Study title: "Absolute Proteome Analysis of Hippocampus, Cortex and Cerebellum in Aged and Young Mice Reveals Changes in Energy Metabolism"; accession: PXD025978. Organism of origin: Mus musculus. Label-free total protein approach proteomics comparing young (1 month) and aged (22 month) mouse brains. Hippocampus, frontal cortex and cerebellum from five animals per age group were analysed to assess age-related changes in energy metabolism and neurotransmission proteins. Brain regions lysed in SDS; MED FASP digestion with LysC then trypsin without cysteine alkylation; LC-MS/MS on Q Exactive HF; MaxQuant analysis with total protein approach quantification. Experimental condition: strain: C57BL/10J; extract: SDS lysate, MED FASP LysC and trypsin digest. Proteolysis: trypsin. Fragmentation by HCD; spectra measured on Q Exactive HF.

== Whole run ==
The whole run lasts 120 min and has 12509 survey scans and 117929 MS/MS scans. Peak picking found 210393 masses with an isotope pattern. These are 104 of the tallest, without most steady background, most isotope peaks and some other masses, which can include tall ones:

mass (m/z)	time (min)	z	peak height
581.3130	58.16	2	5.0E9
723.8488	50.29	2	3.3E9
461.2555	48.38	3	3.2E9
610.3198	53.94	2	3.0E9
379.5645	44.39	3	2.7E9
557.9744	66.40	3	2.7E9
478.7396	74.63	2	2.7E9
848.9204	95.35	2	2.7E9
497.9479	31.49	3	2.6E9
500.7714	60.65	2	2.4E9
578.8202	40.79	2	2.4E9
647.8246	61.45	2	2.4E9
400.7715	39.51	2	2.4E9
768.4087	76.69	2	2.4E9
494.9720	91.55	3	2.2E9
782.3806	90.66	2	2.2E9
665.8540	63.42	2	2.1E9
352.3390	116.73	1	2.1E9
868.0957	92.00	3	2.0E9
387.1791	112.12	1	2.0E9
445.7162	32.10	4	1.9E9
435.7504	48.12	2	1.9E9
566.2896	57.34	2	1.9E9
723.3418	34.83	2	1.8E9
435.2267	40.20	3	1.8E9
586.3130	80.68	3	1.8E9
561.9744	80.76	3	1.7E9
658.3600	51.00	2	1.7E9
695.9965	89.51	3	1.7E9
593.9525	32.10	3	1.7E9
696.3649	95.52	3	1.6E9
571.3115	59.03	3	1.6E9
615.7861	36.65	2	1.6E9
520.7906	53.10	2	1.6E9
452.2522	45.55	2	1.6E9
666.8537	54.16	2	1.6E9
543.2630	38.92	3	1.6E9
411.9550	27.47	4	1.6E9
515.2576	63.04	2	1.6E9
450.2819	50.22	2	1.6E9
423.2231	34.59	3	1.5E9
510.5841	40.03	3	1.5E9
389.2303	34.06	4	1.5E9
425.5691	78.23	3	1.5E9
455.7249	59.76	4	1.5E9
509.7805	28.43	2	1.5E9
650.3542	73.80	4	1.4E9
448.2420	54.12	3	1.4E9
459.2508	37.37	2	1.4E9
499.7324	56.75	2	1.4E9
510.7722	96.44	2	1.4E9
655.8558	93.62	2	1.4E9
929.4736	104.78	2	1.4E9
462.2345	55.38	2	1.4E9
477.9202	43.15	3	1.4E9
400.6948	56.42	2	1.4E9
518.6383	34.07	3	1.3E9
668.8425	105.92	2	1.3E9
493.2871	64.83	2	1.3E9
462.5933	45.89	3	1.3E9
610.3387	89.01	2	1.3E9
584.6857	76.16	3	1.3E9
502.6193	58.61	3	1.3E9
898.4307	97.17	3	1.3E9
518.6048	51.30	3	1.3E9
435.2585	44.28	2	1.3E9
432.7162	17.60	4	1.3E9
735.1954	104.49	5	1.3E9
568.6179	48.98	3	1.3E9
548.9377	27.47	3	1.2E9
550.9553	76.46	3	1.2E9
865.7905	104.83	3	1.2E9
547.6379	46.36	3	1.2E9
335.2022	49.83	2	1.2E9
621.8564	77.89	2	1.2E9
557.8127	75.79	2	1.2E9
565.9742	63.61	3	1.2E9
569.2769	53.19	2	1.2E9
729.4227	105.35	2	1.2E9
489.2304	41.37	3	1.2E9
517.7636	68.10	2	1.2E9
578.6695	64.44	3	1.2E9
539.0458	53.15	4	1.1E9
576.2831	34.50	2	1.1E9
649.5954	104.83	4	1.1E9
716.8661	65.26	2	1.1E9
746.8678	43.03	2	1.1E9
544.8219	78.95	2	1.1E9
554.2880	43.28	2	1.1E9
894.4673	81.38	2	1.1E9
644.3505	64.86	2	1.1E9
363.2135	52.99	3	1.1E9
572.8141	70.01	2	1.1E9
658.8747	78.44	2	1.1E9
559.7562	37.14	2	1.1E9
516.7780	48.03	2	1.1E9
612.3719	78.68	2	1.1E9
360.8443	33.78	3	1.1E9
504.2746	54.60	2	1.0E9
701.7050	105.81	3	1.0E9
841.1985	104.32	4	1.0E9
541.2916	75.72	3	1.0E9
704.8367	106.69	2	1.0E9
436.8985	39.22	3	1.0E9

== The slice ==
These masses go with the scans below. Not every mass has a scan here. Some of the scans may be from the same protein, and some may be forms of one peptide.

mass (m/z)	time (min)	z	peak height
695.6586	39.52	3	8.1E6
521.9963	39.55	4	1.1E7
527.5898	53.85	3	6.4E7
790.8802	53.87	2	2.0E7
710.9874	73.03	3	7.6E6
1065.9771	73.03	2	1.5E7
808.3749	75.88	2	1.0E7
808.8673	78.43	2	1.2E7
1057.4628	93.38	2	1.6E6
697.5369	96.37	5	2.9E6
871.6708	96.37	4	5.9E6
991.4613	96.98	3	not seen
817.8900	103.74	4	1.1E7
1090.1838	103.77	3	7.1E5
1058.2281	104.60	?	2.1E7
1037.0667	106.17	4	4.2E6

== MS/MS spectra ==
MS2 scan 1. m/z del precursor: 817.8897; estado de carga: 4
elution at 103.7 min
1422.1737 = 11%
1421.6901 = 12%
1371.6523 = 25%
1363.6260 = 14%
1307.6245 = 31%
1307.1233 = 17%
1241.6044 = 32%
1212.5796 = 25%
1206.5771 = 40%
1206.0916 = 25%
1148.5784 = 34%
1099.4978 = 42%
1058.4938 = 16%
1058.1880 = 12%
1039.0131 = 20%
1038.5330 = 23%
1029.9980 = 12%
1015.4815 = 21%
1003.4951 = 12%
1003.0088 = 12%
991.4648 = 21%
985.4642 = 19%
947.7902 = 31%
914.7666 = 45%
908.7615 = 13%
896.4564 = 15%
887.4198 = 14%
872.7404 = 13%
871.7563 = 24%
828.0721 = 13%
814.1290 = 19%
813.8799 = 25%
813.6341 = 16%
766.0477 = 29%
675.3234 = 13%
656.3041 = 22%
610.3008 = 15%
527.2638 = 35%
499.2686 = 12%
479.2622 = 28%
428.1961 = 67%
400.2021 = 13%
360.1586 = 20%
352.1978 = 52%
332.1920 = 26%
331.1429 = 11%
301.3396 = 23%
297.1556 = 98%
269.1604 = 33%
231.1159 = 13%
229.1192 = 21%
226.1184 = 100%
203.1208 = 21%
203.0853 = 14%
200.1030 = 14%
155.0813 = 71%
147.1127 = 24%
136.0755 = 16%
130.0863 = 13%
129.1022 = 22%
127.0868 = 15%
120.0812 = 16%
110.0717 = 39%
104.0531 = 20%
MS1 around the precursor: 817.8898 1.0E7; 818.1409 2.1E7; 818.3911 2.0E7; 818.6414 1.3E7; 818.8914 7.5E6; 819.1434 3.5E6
Suggested sequence: PGAAMVEMADGYAVDRAITHLNNNFMFGQK (confidence 99%)
Peak assignments:
147.1127,y1 +K
332.1920,y3 +GQ
479.2622,y4 +F
610.3008,y5 +M
985.4642,y8 +NNF
1099.4978,y9 +N
1212.5796,y10 +L
675.3234,y11++ +H
1003.0088,y17++
1038.5330,y18++ +A
1148.5784,y20++ +GY
766.0477,y20+++
1206.0916,y21++ +D
1241.6044,y22++ +A
828.0721,y22+++
1307.1233,y23++ +M
871.7563,y23+++
1371.6523,y24++ +E
914.7666,y24+++
947.7902,y25+++ +V
991.4648,y26+++ +M
155.0813,b2 +PG
226.1184,b3 +A
297.1556,b4 +A
428.1961,b5 +M
527.2638,b6 +V
656.3041,b7 +E
129.1022,y1-H2O
130.0863,y1-NH3
1029.9980,y18-NH3++
127.0868,a2
269.1604,a4
400.2021,a5
499.2686,a6
813.6341,p-NH3++++
200.1030,internal-GAA
203.0853,internal-AM
203.1208,internal-MV-CO
229.1192,internal-VE
231.1159,internal-MV
331.1429,internal-GAAM
352.1978,internal-ITH
360.1586,internal-MVE
104.0531,immonium M
110.0717,immonium H
120.0812,immonium F
136.0755,immonium Y
813.8799,p-NH3++++ M+1
814.1290,p-NH3++++ M+2
1307.6245,y23++ M+1

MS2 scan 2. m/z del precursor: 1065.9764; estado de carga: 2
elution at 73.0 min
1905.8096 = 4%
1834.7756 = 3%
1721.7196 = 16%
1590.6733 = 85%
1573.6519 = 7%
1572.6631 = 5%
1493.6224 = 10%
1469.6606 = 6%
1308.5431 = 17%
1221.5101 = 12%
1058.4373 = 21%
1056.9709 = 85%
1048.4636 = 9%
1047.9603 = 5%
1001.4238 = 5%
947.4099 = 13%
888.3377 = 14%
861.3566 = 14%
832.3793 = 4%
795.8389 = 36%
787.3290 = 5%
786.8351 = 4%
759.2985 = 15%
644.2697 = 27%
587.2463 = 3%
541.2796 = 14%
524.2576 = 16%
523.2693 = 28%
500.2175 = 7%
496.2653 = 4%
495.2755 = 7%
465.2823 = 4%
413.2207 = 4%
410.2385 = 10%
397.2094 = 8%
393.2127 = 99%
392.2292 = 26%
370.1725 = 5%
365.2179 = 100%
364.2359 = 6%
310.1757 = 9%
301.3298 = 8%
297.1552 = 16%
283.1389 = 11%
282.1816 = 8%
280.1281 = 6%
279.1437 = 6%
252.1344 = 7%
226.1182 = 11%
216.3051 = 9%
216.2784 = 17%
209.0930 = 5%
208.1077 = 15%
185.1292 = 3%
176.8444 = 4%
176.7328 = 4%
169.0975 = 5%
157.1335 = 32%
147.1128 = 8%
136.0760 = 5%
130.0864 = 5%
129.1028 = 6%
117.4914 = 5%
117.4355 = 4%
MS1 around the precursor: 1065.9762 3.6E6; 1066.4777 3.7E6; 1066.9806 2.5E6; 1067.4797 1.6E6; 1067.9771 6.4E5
Suggested sequence: QPAIMPGQSYGLEDGSCSYK (confidence 99%)
Peak assignments:
147.1128,y1 +K
310.1757,y2 +Y
397.2094,y3 +S
500.2175,y4 +C
587.2463,y5 +S
644.2697,y6 +G
759.2985,y7 +D
888.3377,y8 +E
1001.4238,y9 +L
1058.4373,y10 +G
1221.5101,y11 +Y
1308.5431,y12 +S
1493.6224,y14 +GQ
1590.6733,y15 +P
795.8389,y15++
1721.7196,y16 +M
861.3566,y16++
1834.7756,y17 +I
226.1182,b2 +QP
297.1552,b3 +A
410.2385,b4 +I
541.2796,b5 +M
129.1028,y1-H2O
130.0864,y1-NH3
1572.6631,y15-H2O
1573.6519,y15-NH3
786.8351,y15-H2O++
787.3290,y15-NH3++
208.1077,b2-H2O
209.0930,b2-NH3
279.1437,b3-H2O
280.1281,b3-NH3
392.2292,b4-H2O
393.2127,b4-NH3
523.2693,b5-H2O
524.2576,b5-NH3
1469.6606,b14-H2O
1056.9709,p-H2O++
157.1335,internal-AI-CO
169.0975,internal-PA
185.1292,internal-AI
282.1816,internal-PAI
283.1389,internal-PGQ
370.1725,internal-PGQS
413.2207,internal-PAIM
136.0760,immonium Y

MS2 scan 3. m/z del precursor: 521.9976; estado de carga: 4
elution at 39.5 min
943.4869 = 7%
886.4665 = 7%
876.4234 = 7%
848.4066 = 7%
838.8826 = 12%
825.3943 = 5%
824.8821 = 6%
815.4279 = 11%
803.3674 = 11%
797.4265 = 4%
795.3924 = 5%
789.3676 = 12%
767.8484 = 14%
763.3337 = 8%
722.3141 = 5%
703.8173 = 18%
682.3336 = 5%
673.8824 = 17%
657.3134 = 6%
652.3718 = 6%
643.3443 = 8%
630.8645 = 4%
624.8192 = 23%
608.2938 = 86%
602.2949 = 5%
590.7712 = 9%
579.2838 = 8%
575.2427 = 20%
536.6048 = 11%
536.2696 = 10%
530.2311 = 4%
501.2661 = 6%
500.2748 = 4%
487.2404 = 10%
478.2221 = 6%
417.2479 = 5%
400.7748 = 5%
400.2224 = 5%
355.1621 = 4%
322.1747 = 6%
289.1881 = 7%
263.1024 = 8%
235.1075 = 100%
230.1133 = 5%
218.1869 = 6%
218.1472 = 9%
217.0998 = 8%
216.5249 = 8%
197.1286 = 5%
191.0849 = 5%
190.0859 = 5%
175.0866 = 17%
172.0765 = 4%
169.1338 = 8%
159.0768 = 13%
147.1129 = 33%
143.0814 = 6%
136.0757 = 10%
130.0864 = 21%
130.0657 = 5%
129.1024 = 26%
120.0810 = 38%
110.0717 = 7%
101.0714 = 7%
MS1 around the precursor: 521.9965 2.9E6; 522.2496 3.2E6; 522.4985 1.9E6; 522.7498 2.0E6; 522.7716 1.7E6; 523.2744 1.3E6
Suggested sequence: DFSESRN[+0.9840]NRFSTPEQAAK (confidence 85%); else DFSESRNN[+0.9840]RFSTPEQAAK (confidence 10%)
The site of the modification is ambiguous.
Peak assignments, taking the likeliest candidate:
147.1129,y1 +K
218.1472,y2 +A
289.1881,y3 +A
417.2479,y4 +Q
643.3443,y6 +PE
322.1747,y6++
624.8192,y11++
682.3336,y12++ +N[+0.9840]
536.2696,y14+++ +SR
579.2838,y15+++ +E
608.2938,y16+++ +S
657.3134,y17+++ +F
263.1024,b2 +DF
722.3141,b6
129.1024,y1-H2O
130.0864,y1-NH3
400.2224,y4-NH3
795.3924,y14-NH3++
235.1075,a2
143.0814,internal-AA
355.1621,internal-PEQ
101.0714,immonium Q
120.0810,immonium F
536.6048,y14+++ M+1

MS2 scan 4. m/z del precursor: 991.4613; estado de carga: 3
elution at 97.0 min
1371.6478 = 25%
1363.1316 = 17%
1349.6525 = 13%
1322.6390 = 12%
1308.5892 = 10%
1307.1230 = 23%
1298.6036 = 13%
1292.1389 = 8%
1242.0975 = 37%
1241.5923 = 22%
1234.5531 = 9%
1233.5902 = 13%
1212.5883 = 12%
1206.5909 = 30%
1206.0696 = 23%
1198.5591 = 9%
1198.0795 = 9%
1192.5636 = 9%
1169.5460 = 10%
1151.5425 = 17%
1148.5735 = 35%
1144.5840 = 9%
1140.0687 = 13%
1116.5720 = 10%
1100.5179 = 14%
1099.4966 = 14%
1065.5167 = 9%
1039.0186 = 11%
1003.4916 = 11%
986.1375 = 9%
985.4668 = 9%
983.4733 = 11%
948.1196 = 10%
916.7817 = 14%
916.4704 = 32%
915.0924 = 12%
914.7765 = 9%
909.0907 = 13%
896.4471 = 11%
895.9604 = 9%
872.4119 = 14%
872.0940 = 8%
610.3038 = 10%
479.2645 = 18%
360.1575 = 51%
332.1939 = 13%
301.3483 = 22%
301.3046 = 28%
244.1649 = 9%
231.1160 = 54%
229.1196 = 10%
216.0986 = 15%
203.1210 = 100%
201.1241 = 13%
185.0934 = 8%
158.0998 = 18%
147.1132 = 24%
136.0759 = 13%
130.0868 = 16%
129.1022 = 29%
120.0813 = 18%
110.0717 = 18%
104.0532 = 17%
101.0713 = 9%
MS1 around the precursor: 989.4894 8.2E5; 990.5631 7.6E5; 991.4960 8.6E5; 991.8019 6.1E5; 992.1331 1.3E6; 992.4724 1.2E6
Against scan 1, the neutral mass is about 296.17 Da lighter. Shared peaks include that scan's y8, y9, y10, y20++, y21++, y22++, y23++ and y24++.
Suggested sequence: MVEMADGYAVDRAITHLNNNFMFGQK (confidence 99%)
Peak assignments:
147.1132,y1 +K
332.1939,y3 +GQ
479.2645,y4 +F
610.3038,y5 +M
985.4668,y8 +NNF
1099.4966,y9 +N
1212.5883,y10 +L
1349.6525,y11 +H
895.9604,y15++
1148.5735,y20++
1206.0696,y21++ +D
1241.5923,y22++ +A
1307.1230,y23++ +M
1371.6478,y24++ +E
231.1160,b2 +MV
360.1575,b3 +E
129.1022,y1-H2O
130.0868,y1-NH3
1140.0687,y20-NH3++
1298.6036,y23-NH3++
1363.1316,y24-NH3++
872.4119,b16-NH3++
203.1210,a2
201.1241,internal-VE-CO
229.1196,internal-VE
101.0713,immonium Q
104.0532,immonium M
110.0717,immonium H
120.0813,immonium F
136.0759,immonium Y
1242.0975,y22++ M+1

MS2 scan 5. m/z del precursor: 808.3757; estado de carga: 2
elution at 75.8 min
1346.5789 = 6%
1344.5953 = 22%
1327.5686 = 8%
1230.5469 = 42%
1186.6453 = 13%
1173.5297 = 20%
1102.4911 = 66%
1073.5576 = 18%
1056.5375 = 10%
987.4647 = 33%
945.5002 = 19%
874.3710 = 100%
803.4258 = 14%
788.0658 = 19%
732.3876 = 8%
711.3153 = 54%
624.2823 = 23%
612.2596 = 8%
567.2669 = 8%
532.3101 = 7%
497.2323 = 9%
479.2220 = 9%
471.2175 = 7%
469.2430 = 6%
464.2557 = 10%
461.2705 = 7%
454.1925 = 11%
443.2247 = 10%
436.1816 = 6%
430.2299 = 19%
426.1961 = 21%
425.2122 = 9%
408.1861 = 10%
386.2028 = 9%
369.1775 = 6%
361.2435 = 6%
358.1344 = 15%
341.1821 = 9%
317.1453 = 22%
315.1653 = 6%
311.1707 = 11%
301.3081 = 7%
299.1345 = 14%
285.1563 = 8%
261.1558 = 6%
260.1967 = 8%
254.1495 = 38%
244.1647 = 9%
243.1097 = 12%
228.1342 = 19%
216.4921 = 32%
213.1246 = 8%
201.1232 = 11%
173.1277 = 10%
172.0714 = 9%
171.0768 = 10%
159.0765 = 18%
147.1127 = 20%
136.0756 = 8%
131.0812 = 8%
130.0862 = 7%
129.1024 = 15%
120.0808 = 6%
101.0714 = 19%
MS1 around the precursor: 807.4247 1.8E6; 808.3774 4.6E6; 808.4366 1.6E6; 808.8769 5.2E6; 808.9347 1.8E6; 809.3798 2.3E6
Suggested sequence: ASLNGADIYSGCCTLK (confidence 99%)
Peak assignments:
147.1127,y1 +K
260.1967,y2 +L
361.2435,y3 +T
464.2557,y4 +C
567.2669,y5 +C
624.2823,y6 +G
711.3153,y7 +S
874.3710,y8 +Y
987.4647,y9 +I
1102.4911,y10 +D
1173.5297,y11 +A
1230.5469,y12 +G
1344.5953,y13 +N
159.0765,b2 +AS
386.2028,b4 +LN
443.2247,b5 +G
129.1024,y1-H2O
130.0862,y1-NH3
1327.5686,y13-NH3
254.1495,b3-H2O
369.1775,b4-NH3
425.2122,b5-H2O
426.1961,b5-NH3
497.2323,b6-NH3
612.2596,b7-NH3
131.0812,a2
244.1647,a3
172.0714,internal-NG
173.1277,internal-SL-CO
201.1232,internal-SL
228.1342,internal-LN
243.1097,internal-NGA
285.1563,internal-LNG
315.1653,internal-SLN
358.1344,internal-NGAD
136.0756,immonium Y

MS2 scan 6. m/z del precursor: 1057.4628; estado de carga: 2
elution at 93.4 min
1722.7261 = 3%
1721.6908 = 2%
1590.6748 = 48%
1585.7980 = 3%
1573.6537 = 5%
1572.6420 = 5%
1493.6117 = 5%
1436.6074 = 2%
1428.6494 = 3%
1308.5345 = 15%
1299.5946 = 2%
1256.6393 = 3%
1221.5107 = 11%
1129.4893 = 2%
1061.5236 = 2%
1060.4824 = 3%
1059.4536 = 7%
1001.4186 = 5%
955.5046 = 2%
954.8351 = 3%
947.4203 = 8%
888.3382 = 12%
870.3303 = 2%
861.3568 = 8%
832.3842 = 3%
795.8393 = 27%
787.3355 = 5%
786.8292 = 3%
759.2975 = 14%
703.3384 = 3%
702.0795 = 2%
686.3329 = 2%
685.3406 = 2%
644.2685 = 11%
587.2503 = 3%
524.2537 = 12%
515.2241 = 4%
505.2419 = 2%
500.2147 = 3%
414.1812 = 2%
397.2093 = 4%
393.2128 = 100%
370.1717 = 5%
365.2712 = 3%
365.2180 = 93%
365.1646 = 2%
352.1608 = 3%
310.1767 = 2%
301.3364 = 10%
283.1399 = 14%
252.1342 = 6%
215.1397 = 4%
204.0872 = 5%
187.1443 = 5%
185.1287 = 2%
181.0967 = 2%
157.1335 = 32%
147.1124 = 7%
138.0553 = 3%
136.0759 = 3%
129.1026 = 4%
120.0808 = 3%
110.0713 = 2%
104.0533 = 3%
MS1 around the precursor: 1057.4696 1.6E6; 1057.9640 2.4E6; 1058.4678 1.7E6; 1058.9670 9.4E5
Against scan 2, this peptide measures about 17.03 Da lighter. Shared peaks include scan 2's y9, y11, y12, y14, y15, y15++, y16 and y16++. Shifted by that mass: that scan's b4 to 393.2128, b5 to 524.2537.
Suggested sequence: [-17.0265]-QPAIMPGQSYGLEDGSCSYK (confidence 99%)
Peak assignments:
147.1124,y1 +K
310.1767,y2 +Y
397.2093,y3 +S
500.2147,y4 +C
587.2503,y5 +S
644.2685,y6 +G
759.2975,y7 +D
888.3382,y8 +E
1001.4186,y9 +L
1221.5107,y11 +YG
1308.5345,y12 +S
1436.6074,y13 +Q
1493.6117,y14 +G
1590.6748,y15 +P
795.8393,y15++
1721.6908,y16 +M
861.3568,y16++
393.2128,b4
524.2537,b5 +M
129.1026,y1-H2O
870.3303,y8-H2O
1572.6420,y15-H2O
1573.6537,y15-NH3
786.8292,y15-H2O++
787.3355,y15-NH3++
181.0967,a2
252.1342,a3
365.2180,a4
157.1335,internal-AI-CO
185.1287,internal-AI
283.1399,internal-PGQ
370.1717,internal-PGQS
414.1812,internal-MPGQ
104.0533,immonium M
136.0759,immonium Y

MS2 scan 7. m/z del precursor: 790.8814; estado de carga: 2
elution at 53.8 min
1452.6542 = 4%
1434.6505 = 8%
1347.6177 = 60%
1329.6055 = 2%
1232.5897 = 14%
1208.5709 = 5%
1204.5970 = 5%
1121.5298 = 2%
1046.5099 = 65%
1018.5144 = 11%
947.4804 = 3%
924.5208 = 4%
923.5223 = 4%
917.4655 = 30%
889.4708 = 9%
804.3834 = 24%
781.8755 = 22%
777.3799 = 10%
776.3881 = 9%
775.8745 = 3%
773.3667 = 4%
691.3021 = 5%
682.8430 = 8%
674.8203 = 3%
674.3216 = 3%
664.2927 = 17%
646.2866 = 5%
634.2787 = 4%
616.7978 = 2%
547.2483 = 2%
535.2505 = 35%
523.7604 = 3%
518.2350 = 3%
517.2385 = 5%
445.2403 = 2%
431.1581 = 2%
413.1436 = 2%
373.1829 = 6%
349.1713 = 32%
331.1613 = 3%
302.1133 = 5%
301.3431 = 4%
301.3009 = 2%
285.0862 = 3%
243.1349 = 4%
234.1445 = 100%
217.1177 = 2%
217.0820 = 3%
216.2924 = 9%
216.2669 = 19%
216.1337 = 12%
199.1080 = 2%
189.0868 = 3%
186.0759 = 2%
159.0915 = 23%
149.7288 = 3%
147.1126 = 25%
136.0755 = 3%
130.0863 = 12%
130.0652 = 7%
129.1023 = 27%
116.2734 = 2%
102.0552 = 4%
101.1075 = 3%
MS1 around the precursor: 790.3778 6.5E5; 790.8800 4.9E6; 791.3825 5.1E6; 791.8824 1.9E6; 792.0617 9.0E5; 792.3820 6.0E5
Suggested sequence: SERSSSGLLEWDSK (confidence 99%)
Peak assignments:
147.1126,y1 +K
234.1445,y2 +S
349.1713,y3 +D
535.2505,y4 +W
664.2927,y5 +E
777.3799,y6 +L
947.4804,y8 +GL
1208.5709,y11 +SSS
682.8430,y12++ +R
217.0820,b2 +SE
373.1829,b3 +R
547.2483,b5 +SS
634.2787,b6 +S
691.3021,b7 +G
804.3834,b8 +L
917.4655,b9 +L
1046.5099,b10 +E
523.7604,b10++
1232.5897,b11 +W
616.7978,b11++
1347.6177,b12 +D
1434.6505,b13 +S
129.1023,y1-H2O
130.0863,y1-NH3
216.1337,y2-H2O
217.1177,y2-NH3
331.1613,y3-H2O
517.2385,y4-H2O
646.2866,y5-H2O
1329.6055,b12-H2O
189.0868,a2
776.3881,a8
889.4708,a9
1018.5144,a10
1204.5970,a11
781.8755,p-H2O++
243.1349,internal-LE
302.1133,internal-WD
413.1436,internal-EWD-H2O
431.1581,internal-EWD
101.1075,immonium K
102.0552,immonium E
159.0915,immonium W

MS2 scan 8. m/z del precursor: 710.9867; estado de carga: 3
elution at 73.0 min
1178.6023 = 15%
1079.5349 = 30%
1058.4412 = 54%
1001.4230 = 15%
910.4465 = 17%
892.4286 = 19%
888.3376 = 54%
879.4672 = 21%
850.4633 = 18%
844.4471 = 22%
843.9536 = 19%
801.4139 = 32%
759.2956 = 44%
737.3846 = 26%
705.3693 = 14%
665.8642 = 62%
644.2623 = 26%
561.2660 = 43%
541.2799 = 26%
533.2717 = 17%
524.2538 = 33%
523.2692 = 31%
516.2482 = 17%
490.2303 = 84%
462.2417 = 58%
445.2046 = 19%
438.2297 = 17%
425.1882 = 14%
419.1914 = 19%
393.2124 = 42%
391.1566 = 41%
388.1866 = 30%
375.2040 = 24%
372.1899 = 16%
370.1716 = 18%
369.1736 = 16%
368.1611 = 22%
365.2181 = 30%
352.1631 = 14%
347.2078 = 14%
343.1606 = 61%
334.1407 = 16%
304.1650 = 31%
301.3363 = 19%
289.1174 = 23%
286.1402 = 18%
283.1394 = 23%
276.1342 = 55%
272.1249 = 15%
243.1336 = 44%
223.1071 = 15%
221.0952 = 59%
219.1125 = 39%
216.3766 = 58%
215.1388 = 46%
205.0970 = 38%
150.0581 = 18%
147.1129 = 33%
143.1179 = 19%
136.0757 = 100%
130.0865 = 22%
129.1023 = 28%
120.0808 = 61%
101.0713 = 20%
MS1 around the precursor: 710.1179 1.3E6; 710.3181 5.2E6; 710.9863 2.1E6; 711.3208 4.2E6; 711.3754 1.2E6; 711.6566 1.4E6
The same neutral mass as scan 2, at another charge and at about the same time. Recurring here: scan 2's b5, y1, y6, y7, y8, y9 and y10.
Suggested sequence: QPAIMPGQSYGLEDGSCSYK (confidence 90%)
Peak assignments:
147.1129,y1 +K
644.2623,y6
759.2956,y7 +D
888.3376,y8 +E
1001.4230,y9 +L
1058.4412,y10 +G
541.2799,b5
910.4465,b9
129.1023,y1-H2O
130.0865,y1-NH3
393.2124,b4-NH3
523.2692,b5-H2O
524.2538,b5-NH3
892.4286,b9-H2O
101.0713,a1
283.1394,internal-PGQ
370.1716,internal-PGQS
136.0757,immonium Y

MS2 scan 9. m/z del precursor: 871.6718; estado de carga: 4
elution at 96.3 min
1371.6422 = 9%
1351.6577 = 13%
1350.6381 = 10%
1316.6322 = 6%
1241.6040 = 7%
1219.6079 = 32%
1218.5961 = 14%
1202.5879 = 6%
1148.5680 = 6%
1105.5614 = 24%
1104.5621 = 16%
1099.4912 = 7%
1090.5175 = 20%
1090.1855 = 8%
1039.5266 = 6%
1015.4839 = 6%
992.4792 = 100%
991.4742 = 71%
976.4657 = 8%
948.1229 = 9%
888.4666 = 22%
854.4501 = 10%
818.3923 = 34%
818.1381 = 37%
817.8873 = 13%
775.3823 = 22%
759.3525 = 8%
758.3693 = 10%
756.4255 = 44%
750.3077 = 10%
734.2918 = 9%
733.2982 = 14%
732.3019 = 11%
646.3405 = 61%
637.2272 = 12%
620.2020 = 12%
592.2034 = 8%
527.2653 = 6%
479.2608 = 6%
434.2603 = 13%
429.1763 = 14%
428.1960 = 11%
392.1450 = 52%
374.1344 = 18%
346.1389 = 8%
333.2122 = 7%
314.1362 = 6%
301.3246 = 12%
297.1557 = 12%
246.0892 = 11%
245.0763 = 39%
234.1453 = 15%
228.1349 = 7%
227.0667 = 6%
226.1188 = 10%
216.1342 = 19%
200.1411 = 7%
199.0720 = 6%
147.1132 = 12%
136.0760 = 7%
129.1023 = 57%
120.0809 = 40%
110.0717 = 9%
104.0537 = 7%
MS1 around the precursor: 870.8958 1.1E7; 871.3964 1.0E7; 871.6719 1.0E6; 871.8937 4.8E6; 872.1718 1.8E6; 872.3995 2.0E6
Relative to scan 1, the neutral mass is about 215.13 Da heavier. The peaks in common include that scan's y1, y4, y9, y20++, y22++, y24++ and y26+++.
Suggested sequence: SKPGAAMVEMADGYAVDRAITHLNNNFMFGQK (confidence 90%)
Peak assignments:
147.1132,y1 +K
479.2608,y4 +FGQ
1099.4912,y9
1148.5680,y20++
1241.6040,y22++ +AD
1371.6422,y24++ +EM
991.4742,y26+++ +MV
1090.1855,y30+++
817.8873,y30++++
216.1342,b2 +SK
129.1023,y1-H2O
104.0537,immonium M
110.0717,immonium H
120.0809,immonium F
136.0760,immonium Y
818.1381,y30++++ M+1
818.3923,y30++++ M+2
1090.5175,y30+++ M+1
Likely co-fragmented peptide: EDFMNICIEPDTVSK/2 at m/z 870.89, with y2 234.1453, b2 245.0763, y3 333.2122, b3 392.1450, y4 434.2603, b5 637.2272, y6 646.3405, b6 750.3077, y7 775.3823, y8 888.4666, y10 1104.5621, y11 1218.5961

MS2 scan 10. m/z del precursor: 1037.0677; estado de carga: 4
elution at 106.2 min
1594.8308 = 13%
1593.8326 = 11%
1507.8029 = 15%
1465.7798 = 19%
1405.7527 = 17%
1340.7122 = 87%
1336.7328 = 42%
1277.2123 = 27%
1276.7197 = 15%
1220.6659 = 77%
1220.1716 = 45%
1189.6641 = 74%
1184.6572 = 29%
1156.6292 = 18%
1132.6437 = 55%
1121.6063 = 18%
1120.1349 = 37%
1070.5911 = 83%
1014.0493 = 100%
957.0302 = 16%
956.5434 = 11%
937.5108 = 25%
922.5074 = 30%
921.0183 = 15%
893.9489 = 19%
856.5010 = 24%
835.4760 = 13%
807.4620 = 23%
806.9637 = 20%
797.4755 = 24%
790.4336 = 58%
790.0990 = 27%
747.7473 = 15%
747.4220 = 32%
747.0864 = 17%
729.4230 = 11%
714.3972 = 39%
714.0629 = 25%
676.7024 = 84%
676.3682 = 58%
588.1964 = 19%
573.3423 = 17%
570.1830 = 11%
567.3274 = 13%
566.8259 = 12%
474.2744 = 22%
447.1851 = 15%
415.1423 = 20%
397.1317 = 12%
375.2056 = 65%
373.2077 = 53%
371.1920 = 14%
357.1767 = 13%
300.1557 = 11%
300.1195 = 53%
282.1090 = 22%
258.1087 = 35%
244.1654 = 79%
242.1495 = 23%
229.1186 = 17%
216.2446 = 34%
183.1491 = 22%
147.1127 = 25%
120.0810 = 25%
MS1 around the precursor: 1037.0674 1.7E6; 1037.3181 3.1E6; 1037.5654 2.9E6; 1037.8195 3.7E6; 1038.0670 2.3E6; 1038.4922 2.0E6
Suggested sequence: TPASPVVHIRGLIDGVVEADLVEALQEFGPISYVVVMPK (confidence 99%)
Peak assignments:
147.1127,y1 +K
244.1654,y2 +P
375.2056,y3 +M
474.2744,y4 +V
573.3423,y5 +V
835.4760,y7 +YV
922.5074,y8 +S
1132.6437,y10 +PI
566.8259,y10++
1189.6641,y11 +G
1336.7328,y12 +F
1465.7798,y13 +E
1593.8326,y14 +Q
357.1767,b4
806.9637,b16++
856.5010,b17++ +V
921.0183,b18++ +E
956.5434,b19++ +A
1014.0493,b20++ +D
676.3682,b20+++
1070.5911,b21++ +L
714.0629,b21+++
1120.1349,b22++ +V
747.0864,b22+++
1184.6572,b23++ +E
790.0990,b23+++
1220.1716,b24++ +A
242.1495,a3
229.1186,internal-ID
258.1087,internal-QE
300.1557,internal-VEA
371.1920,internal-LQE
120.0810,immonium F
567.3274,y10++ M+1
676.7024,b20+++ M+1
714.3972,b21+++ M+1
747.4220,b22+++ M+1
790.4336,b23+++ M+1
807.4620,b16++ M+1
1220.6659,b24++ M+1
1594.8308,y14 M+1

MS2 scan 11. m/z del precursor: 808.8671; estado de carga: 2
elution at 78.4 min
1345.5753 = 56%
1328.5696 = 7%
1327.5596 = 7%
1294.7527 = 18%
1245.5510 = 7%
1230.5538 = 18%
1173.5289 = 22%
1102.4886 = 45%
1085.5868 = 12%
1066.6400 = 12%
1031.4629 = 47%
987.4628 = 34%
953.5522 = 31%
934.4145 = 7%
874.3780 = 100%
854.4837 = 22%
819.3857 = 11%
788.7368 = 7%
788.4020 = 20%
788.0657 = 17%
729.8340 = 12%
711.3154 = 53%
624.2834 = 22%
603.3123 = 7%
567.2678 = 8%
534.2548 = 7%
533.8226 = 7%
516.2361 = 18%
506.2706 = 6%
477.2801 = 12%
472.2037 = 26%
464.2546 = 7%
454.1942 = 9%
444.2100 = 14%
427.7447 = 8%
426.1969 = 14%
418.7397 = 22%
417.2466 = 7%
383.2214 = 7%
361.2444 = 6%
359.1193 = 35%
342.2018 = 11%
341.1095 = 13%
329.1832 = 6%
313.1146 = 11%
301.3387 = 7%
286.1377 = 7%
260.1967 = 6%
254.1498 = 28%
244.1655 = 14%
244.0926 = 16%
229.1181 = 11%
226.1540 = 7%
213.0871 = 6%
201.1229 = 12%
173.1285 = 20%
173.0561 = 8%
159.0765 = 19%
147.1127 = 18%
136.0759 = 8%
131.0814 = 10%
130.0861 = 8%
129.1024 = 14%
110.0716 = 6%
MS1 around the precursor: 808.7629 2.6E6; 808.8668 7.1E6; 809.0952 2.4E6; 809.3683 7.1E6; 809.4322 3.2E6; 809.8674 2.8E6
Relative to scan 5, the neutral mass is about 0.98 Da heavier. Shared peaks include that scan's y5, y6, y7, y8, y9, y10, y11 and y12. Shifted by that mass: scan 5's b5 to 444.2100, y13 to 1345.5753.
Suggested sequence: ASLN[+0.9840]GADIYSGCCTLK (confidence 99%)
Peak assignments:
147.1127,y1 +K
260.1967,y2 +L
361.2444,y3 +T
464.2546,y4 +C
567.2678,y5 +C
624.2834,y6 +G
711.3154,y7 +S
874.3780,y8 +Y
987.4628,y9 +I
1102.4886,y10 +D
1173.5289,y11 +A
1230.5538,y12 +G
1345.5753,y13 +N[+0.9840]
729.8340,y14++ +L
159.0765,b2 +AS
444.2100,b5 +LN[+0.9840]G
129.1024,y1-H2O
130.0861,y1-NH3
1327.5596,y13-H2O
254.1498,b3-H2O
426.1969,b5-H2O
131.0814,a2
244.1655,a3
173.0561,internal-N[+0.9840]G
173.1285,internal-SL-CO
201.1229,internal-SL
229.1181,internal-LN[+0.9840]
244.0926,internal-N[+0.9840]GA
286.1377,internal-LN[+0.9840]G
359.1193,internal-N[+0.9840]GAD
136.0759,immonium Y
1328.5696,y13-H2O M+1

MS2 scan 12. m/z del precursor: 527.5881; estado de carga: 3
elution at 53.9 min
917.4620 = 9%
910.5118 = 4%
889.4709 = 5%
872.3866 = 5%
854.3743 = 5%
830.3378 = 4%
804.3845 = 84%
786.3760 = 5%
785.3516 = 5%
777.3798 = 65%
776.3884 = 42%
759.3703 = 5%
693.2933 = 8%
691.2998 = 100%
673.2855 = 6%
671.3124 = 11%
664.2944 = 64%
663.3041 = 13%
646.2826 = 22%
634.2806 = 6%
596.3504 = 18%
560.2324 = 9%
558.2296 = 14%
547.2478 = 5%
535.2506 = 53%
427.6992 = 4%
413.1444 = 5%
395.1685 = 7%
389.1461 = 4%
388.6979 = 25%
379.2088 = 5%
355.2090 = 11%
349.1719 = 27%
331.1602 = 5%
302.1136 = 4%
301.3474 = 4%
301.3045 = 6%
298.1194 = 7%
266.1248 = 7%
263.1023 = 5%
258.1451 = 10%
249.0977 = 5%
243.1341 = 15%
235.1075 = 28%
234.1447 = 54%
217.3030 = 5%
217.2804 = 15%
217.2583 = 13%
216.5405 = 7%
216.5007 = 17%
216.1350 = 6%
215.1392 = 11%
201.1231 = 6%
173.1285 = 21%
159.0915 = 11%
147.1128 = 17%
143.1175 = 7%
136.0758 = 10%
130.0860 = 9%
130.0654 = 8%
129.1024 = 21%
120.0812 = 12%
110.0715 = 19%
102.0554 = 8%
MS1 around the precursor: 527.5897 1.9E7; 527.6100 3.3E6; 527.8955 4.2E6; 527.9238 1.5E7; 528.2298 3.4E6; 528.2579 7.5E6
Same neutral mass as scan 7, at another charge and at about the same time. Recurring here: scan 7's b8, b9, y1, y2, y3, y4, y5 and y6.
Suggested sequence: SERSSSGLLEWDSK (confidence 99%)
Peak assignments:
147.1128,y1 +K
234.1447,y2 +S
349.1719,y3 +D
535.2506,y4 +W
664.2944,y5 +E
777.3798,y6 +L
547.2478,b5
634.2806,b6 +S
691.2998,b7 +G
804.3845,b8 +L
917.4620,b9 +L
129.1024,y1-H2O
130.0860,y1-NH3
216.1350,y2-H2O
331.1602,y3-H2O
646.2826,y5-H2O
759.3703,y6-H2O
673.2855,b7-H2O
786.3760,b8-H2O
663.3041,a7
776.3884,a8
889.4709,a9
215.1392,internal-LE-CO
243.1341,internal-LE
258.1451,internal-SGL
302.1136,internal-WD
389.1461,internal-WDS
102.0554,immonium E
159.0915,immonium W
Likely co-fragmented peptide: HQEYLNSILQHAK/3 at m/z 527.61, with b2 266.1248, y3 355.2090, b3 395.1685, b4 558.2296, y5 596.3504, b5 671.3124, b7 872.3866, y8 910.5118

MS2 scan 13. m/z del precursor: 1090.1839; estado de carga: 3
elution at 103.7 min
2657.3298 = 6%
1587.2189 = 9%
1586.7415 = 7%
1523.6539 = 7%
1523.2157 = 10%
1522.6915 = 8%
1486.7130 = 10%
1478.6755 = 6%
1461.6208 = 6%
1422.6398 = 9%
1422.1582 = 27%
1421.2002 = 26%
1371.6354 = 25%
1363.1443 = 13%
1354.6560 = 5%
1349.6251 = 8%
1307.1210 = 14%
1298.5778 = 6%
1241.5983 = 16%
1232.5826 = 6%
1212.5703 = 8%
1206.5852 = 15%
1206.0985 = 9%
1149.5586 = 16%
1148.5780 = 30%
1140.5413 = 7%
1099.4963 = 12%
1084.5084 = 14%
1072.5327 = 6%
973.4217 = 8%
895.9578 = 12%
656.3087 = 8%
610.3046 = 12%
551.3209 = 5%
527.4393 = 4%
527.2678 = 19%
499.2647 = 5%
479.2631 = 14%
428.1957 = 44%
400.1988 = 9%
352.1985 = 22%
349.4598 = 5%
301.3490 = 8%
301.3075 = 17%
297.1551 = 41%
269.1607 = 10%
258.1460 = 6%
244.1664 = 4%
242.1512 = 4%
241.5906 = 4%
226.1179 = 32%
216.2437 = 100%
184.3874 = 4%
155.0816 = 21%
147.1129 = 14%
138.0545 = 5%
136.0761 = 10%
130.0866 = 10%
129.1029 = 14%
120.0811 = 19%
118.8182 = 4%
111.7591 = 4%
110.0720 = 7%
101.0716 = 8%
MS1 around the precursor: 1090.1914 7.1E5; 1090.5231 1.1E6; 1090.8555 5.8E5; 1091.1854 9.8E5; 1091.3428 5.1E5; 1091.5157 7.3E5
Same neutral mass as scan 1, at another charge and at about the same time. The peaks in common include scan 1's y5, y9, y10, y20++, y21++, y22++, y23++ and y24++.
Suggested sequence: PGAAMVEMADGYAVDRAITHLNNNFMFGQK (confidence 99%)
Peak assignments:
147.1129,y1 +K
479.2631,y4 +FGQ
610.3046,y5 +M
1099.4963,y9
1212.5703,y10 +L
1349.6251,y11 +H
895.9578,y15++
1148.5780,y20++
1206.0985,y21++ +D
1241.5983,y22++ +A
1307.1210,y23++ +M
1371.6354,y24++ +E
1421.2002,y25++ +V
1486.7130,y26++ +M
155.0816,b2 +PG
226.1179,b3 +A
297.1551,b4 +A
428.1957,b5 +M
527.2678,b6 +V
656.3087,b7 +E
973.4217,b10 +MAD
129.1029,y1-H2O
130.0866,y1-NH3
258.1460,y2-NH3
1232.5826,y22-H2O++
1363.1443,y24-NH3++
269.1607,a4
400.1988,a5
1084.5084,p-NH3+++
352.1985,internal-ITH
101.0716,immonium Q
110.0720,immonium H
120.0811,immonium F
136.0761,immonium Y

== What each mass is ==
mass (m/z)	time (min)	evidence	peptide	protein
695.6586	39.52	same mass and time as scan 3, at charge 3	DFSESRN[+0.9840]NRFSTPEQAAK (site uncertain)	Hnrnpl
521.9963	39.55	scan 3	DFSESRN[+0.9840]NRFSTPEQAAK (site uncertain)	Hnrnpl
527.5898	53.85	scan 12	SERSSSGLLEWDSK	Hnrnpl
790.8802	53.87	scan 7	SERSSSGLLEWDSK	Hnrnpl
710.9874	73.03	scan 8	QPAIMPGQSYGLEDGSCSYK	Hnrnpl
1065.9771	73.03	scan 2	QPAIMPGQSYGLEDGSCSYK	Hnrnpl
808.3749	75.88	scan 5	ASLNGADIYSGCCTLK	Hnrnpl
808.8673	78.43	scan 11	ASLN[+0.9840]GADIYSGCCTLK	Hnrnpl
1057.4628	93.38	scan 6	[-17.0265]-QPAIMPGQSYGLEDGSCSYK	Hnrnpl
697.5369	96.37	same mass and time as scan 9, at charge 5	SKPGAAMVEMADGYAVDRAITHLNNNFMFGQK	Hnrnpl
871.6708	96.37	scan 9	SKPGAAMVEMADGYAVDRAITHLNNNFMFGQK	Hnrnpl
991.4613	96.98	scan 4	MVEMADGYAVDRAITHLNNNFMFGQK	Hnrnpl
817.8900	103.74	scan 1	PGAAMVEMADGYAVDRAITHLNNNFMFGQK	Hnrnpl
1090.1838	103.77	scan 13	PGAAMVEMADGYAVDRAITHLNNNFMFGQK	Hnrnpl
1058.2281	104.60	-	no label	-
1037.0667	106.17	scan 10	TPASPVVHIRGLIDGVVEADLVEALQEFGPISYVVVMPK	Hnrnpl

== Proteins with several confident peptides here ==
- Scans 1, 2, 3, 4, 5, 6, 7, 8, 9, 10, 11, 12 and 13: 8 peptides of Heterogeneous nuclear ribonucleoprotein L (Hnrnpl, Q8R081). These scans cover residues 95-133, 246-261, 414-445, 453-490 and 536-549 of its 586 residues.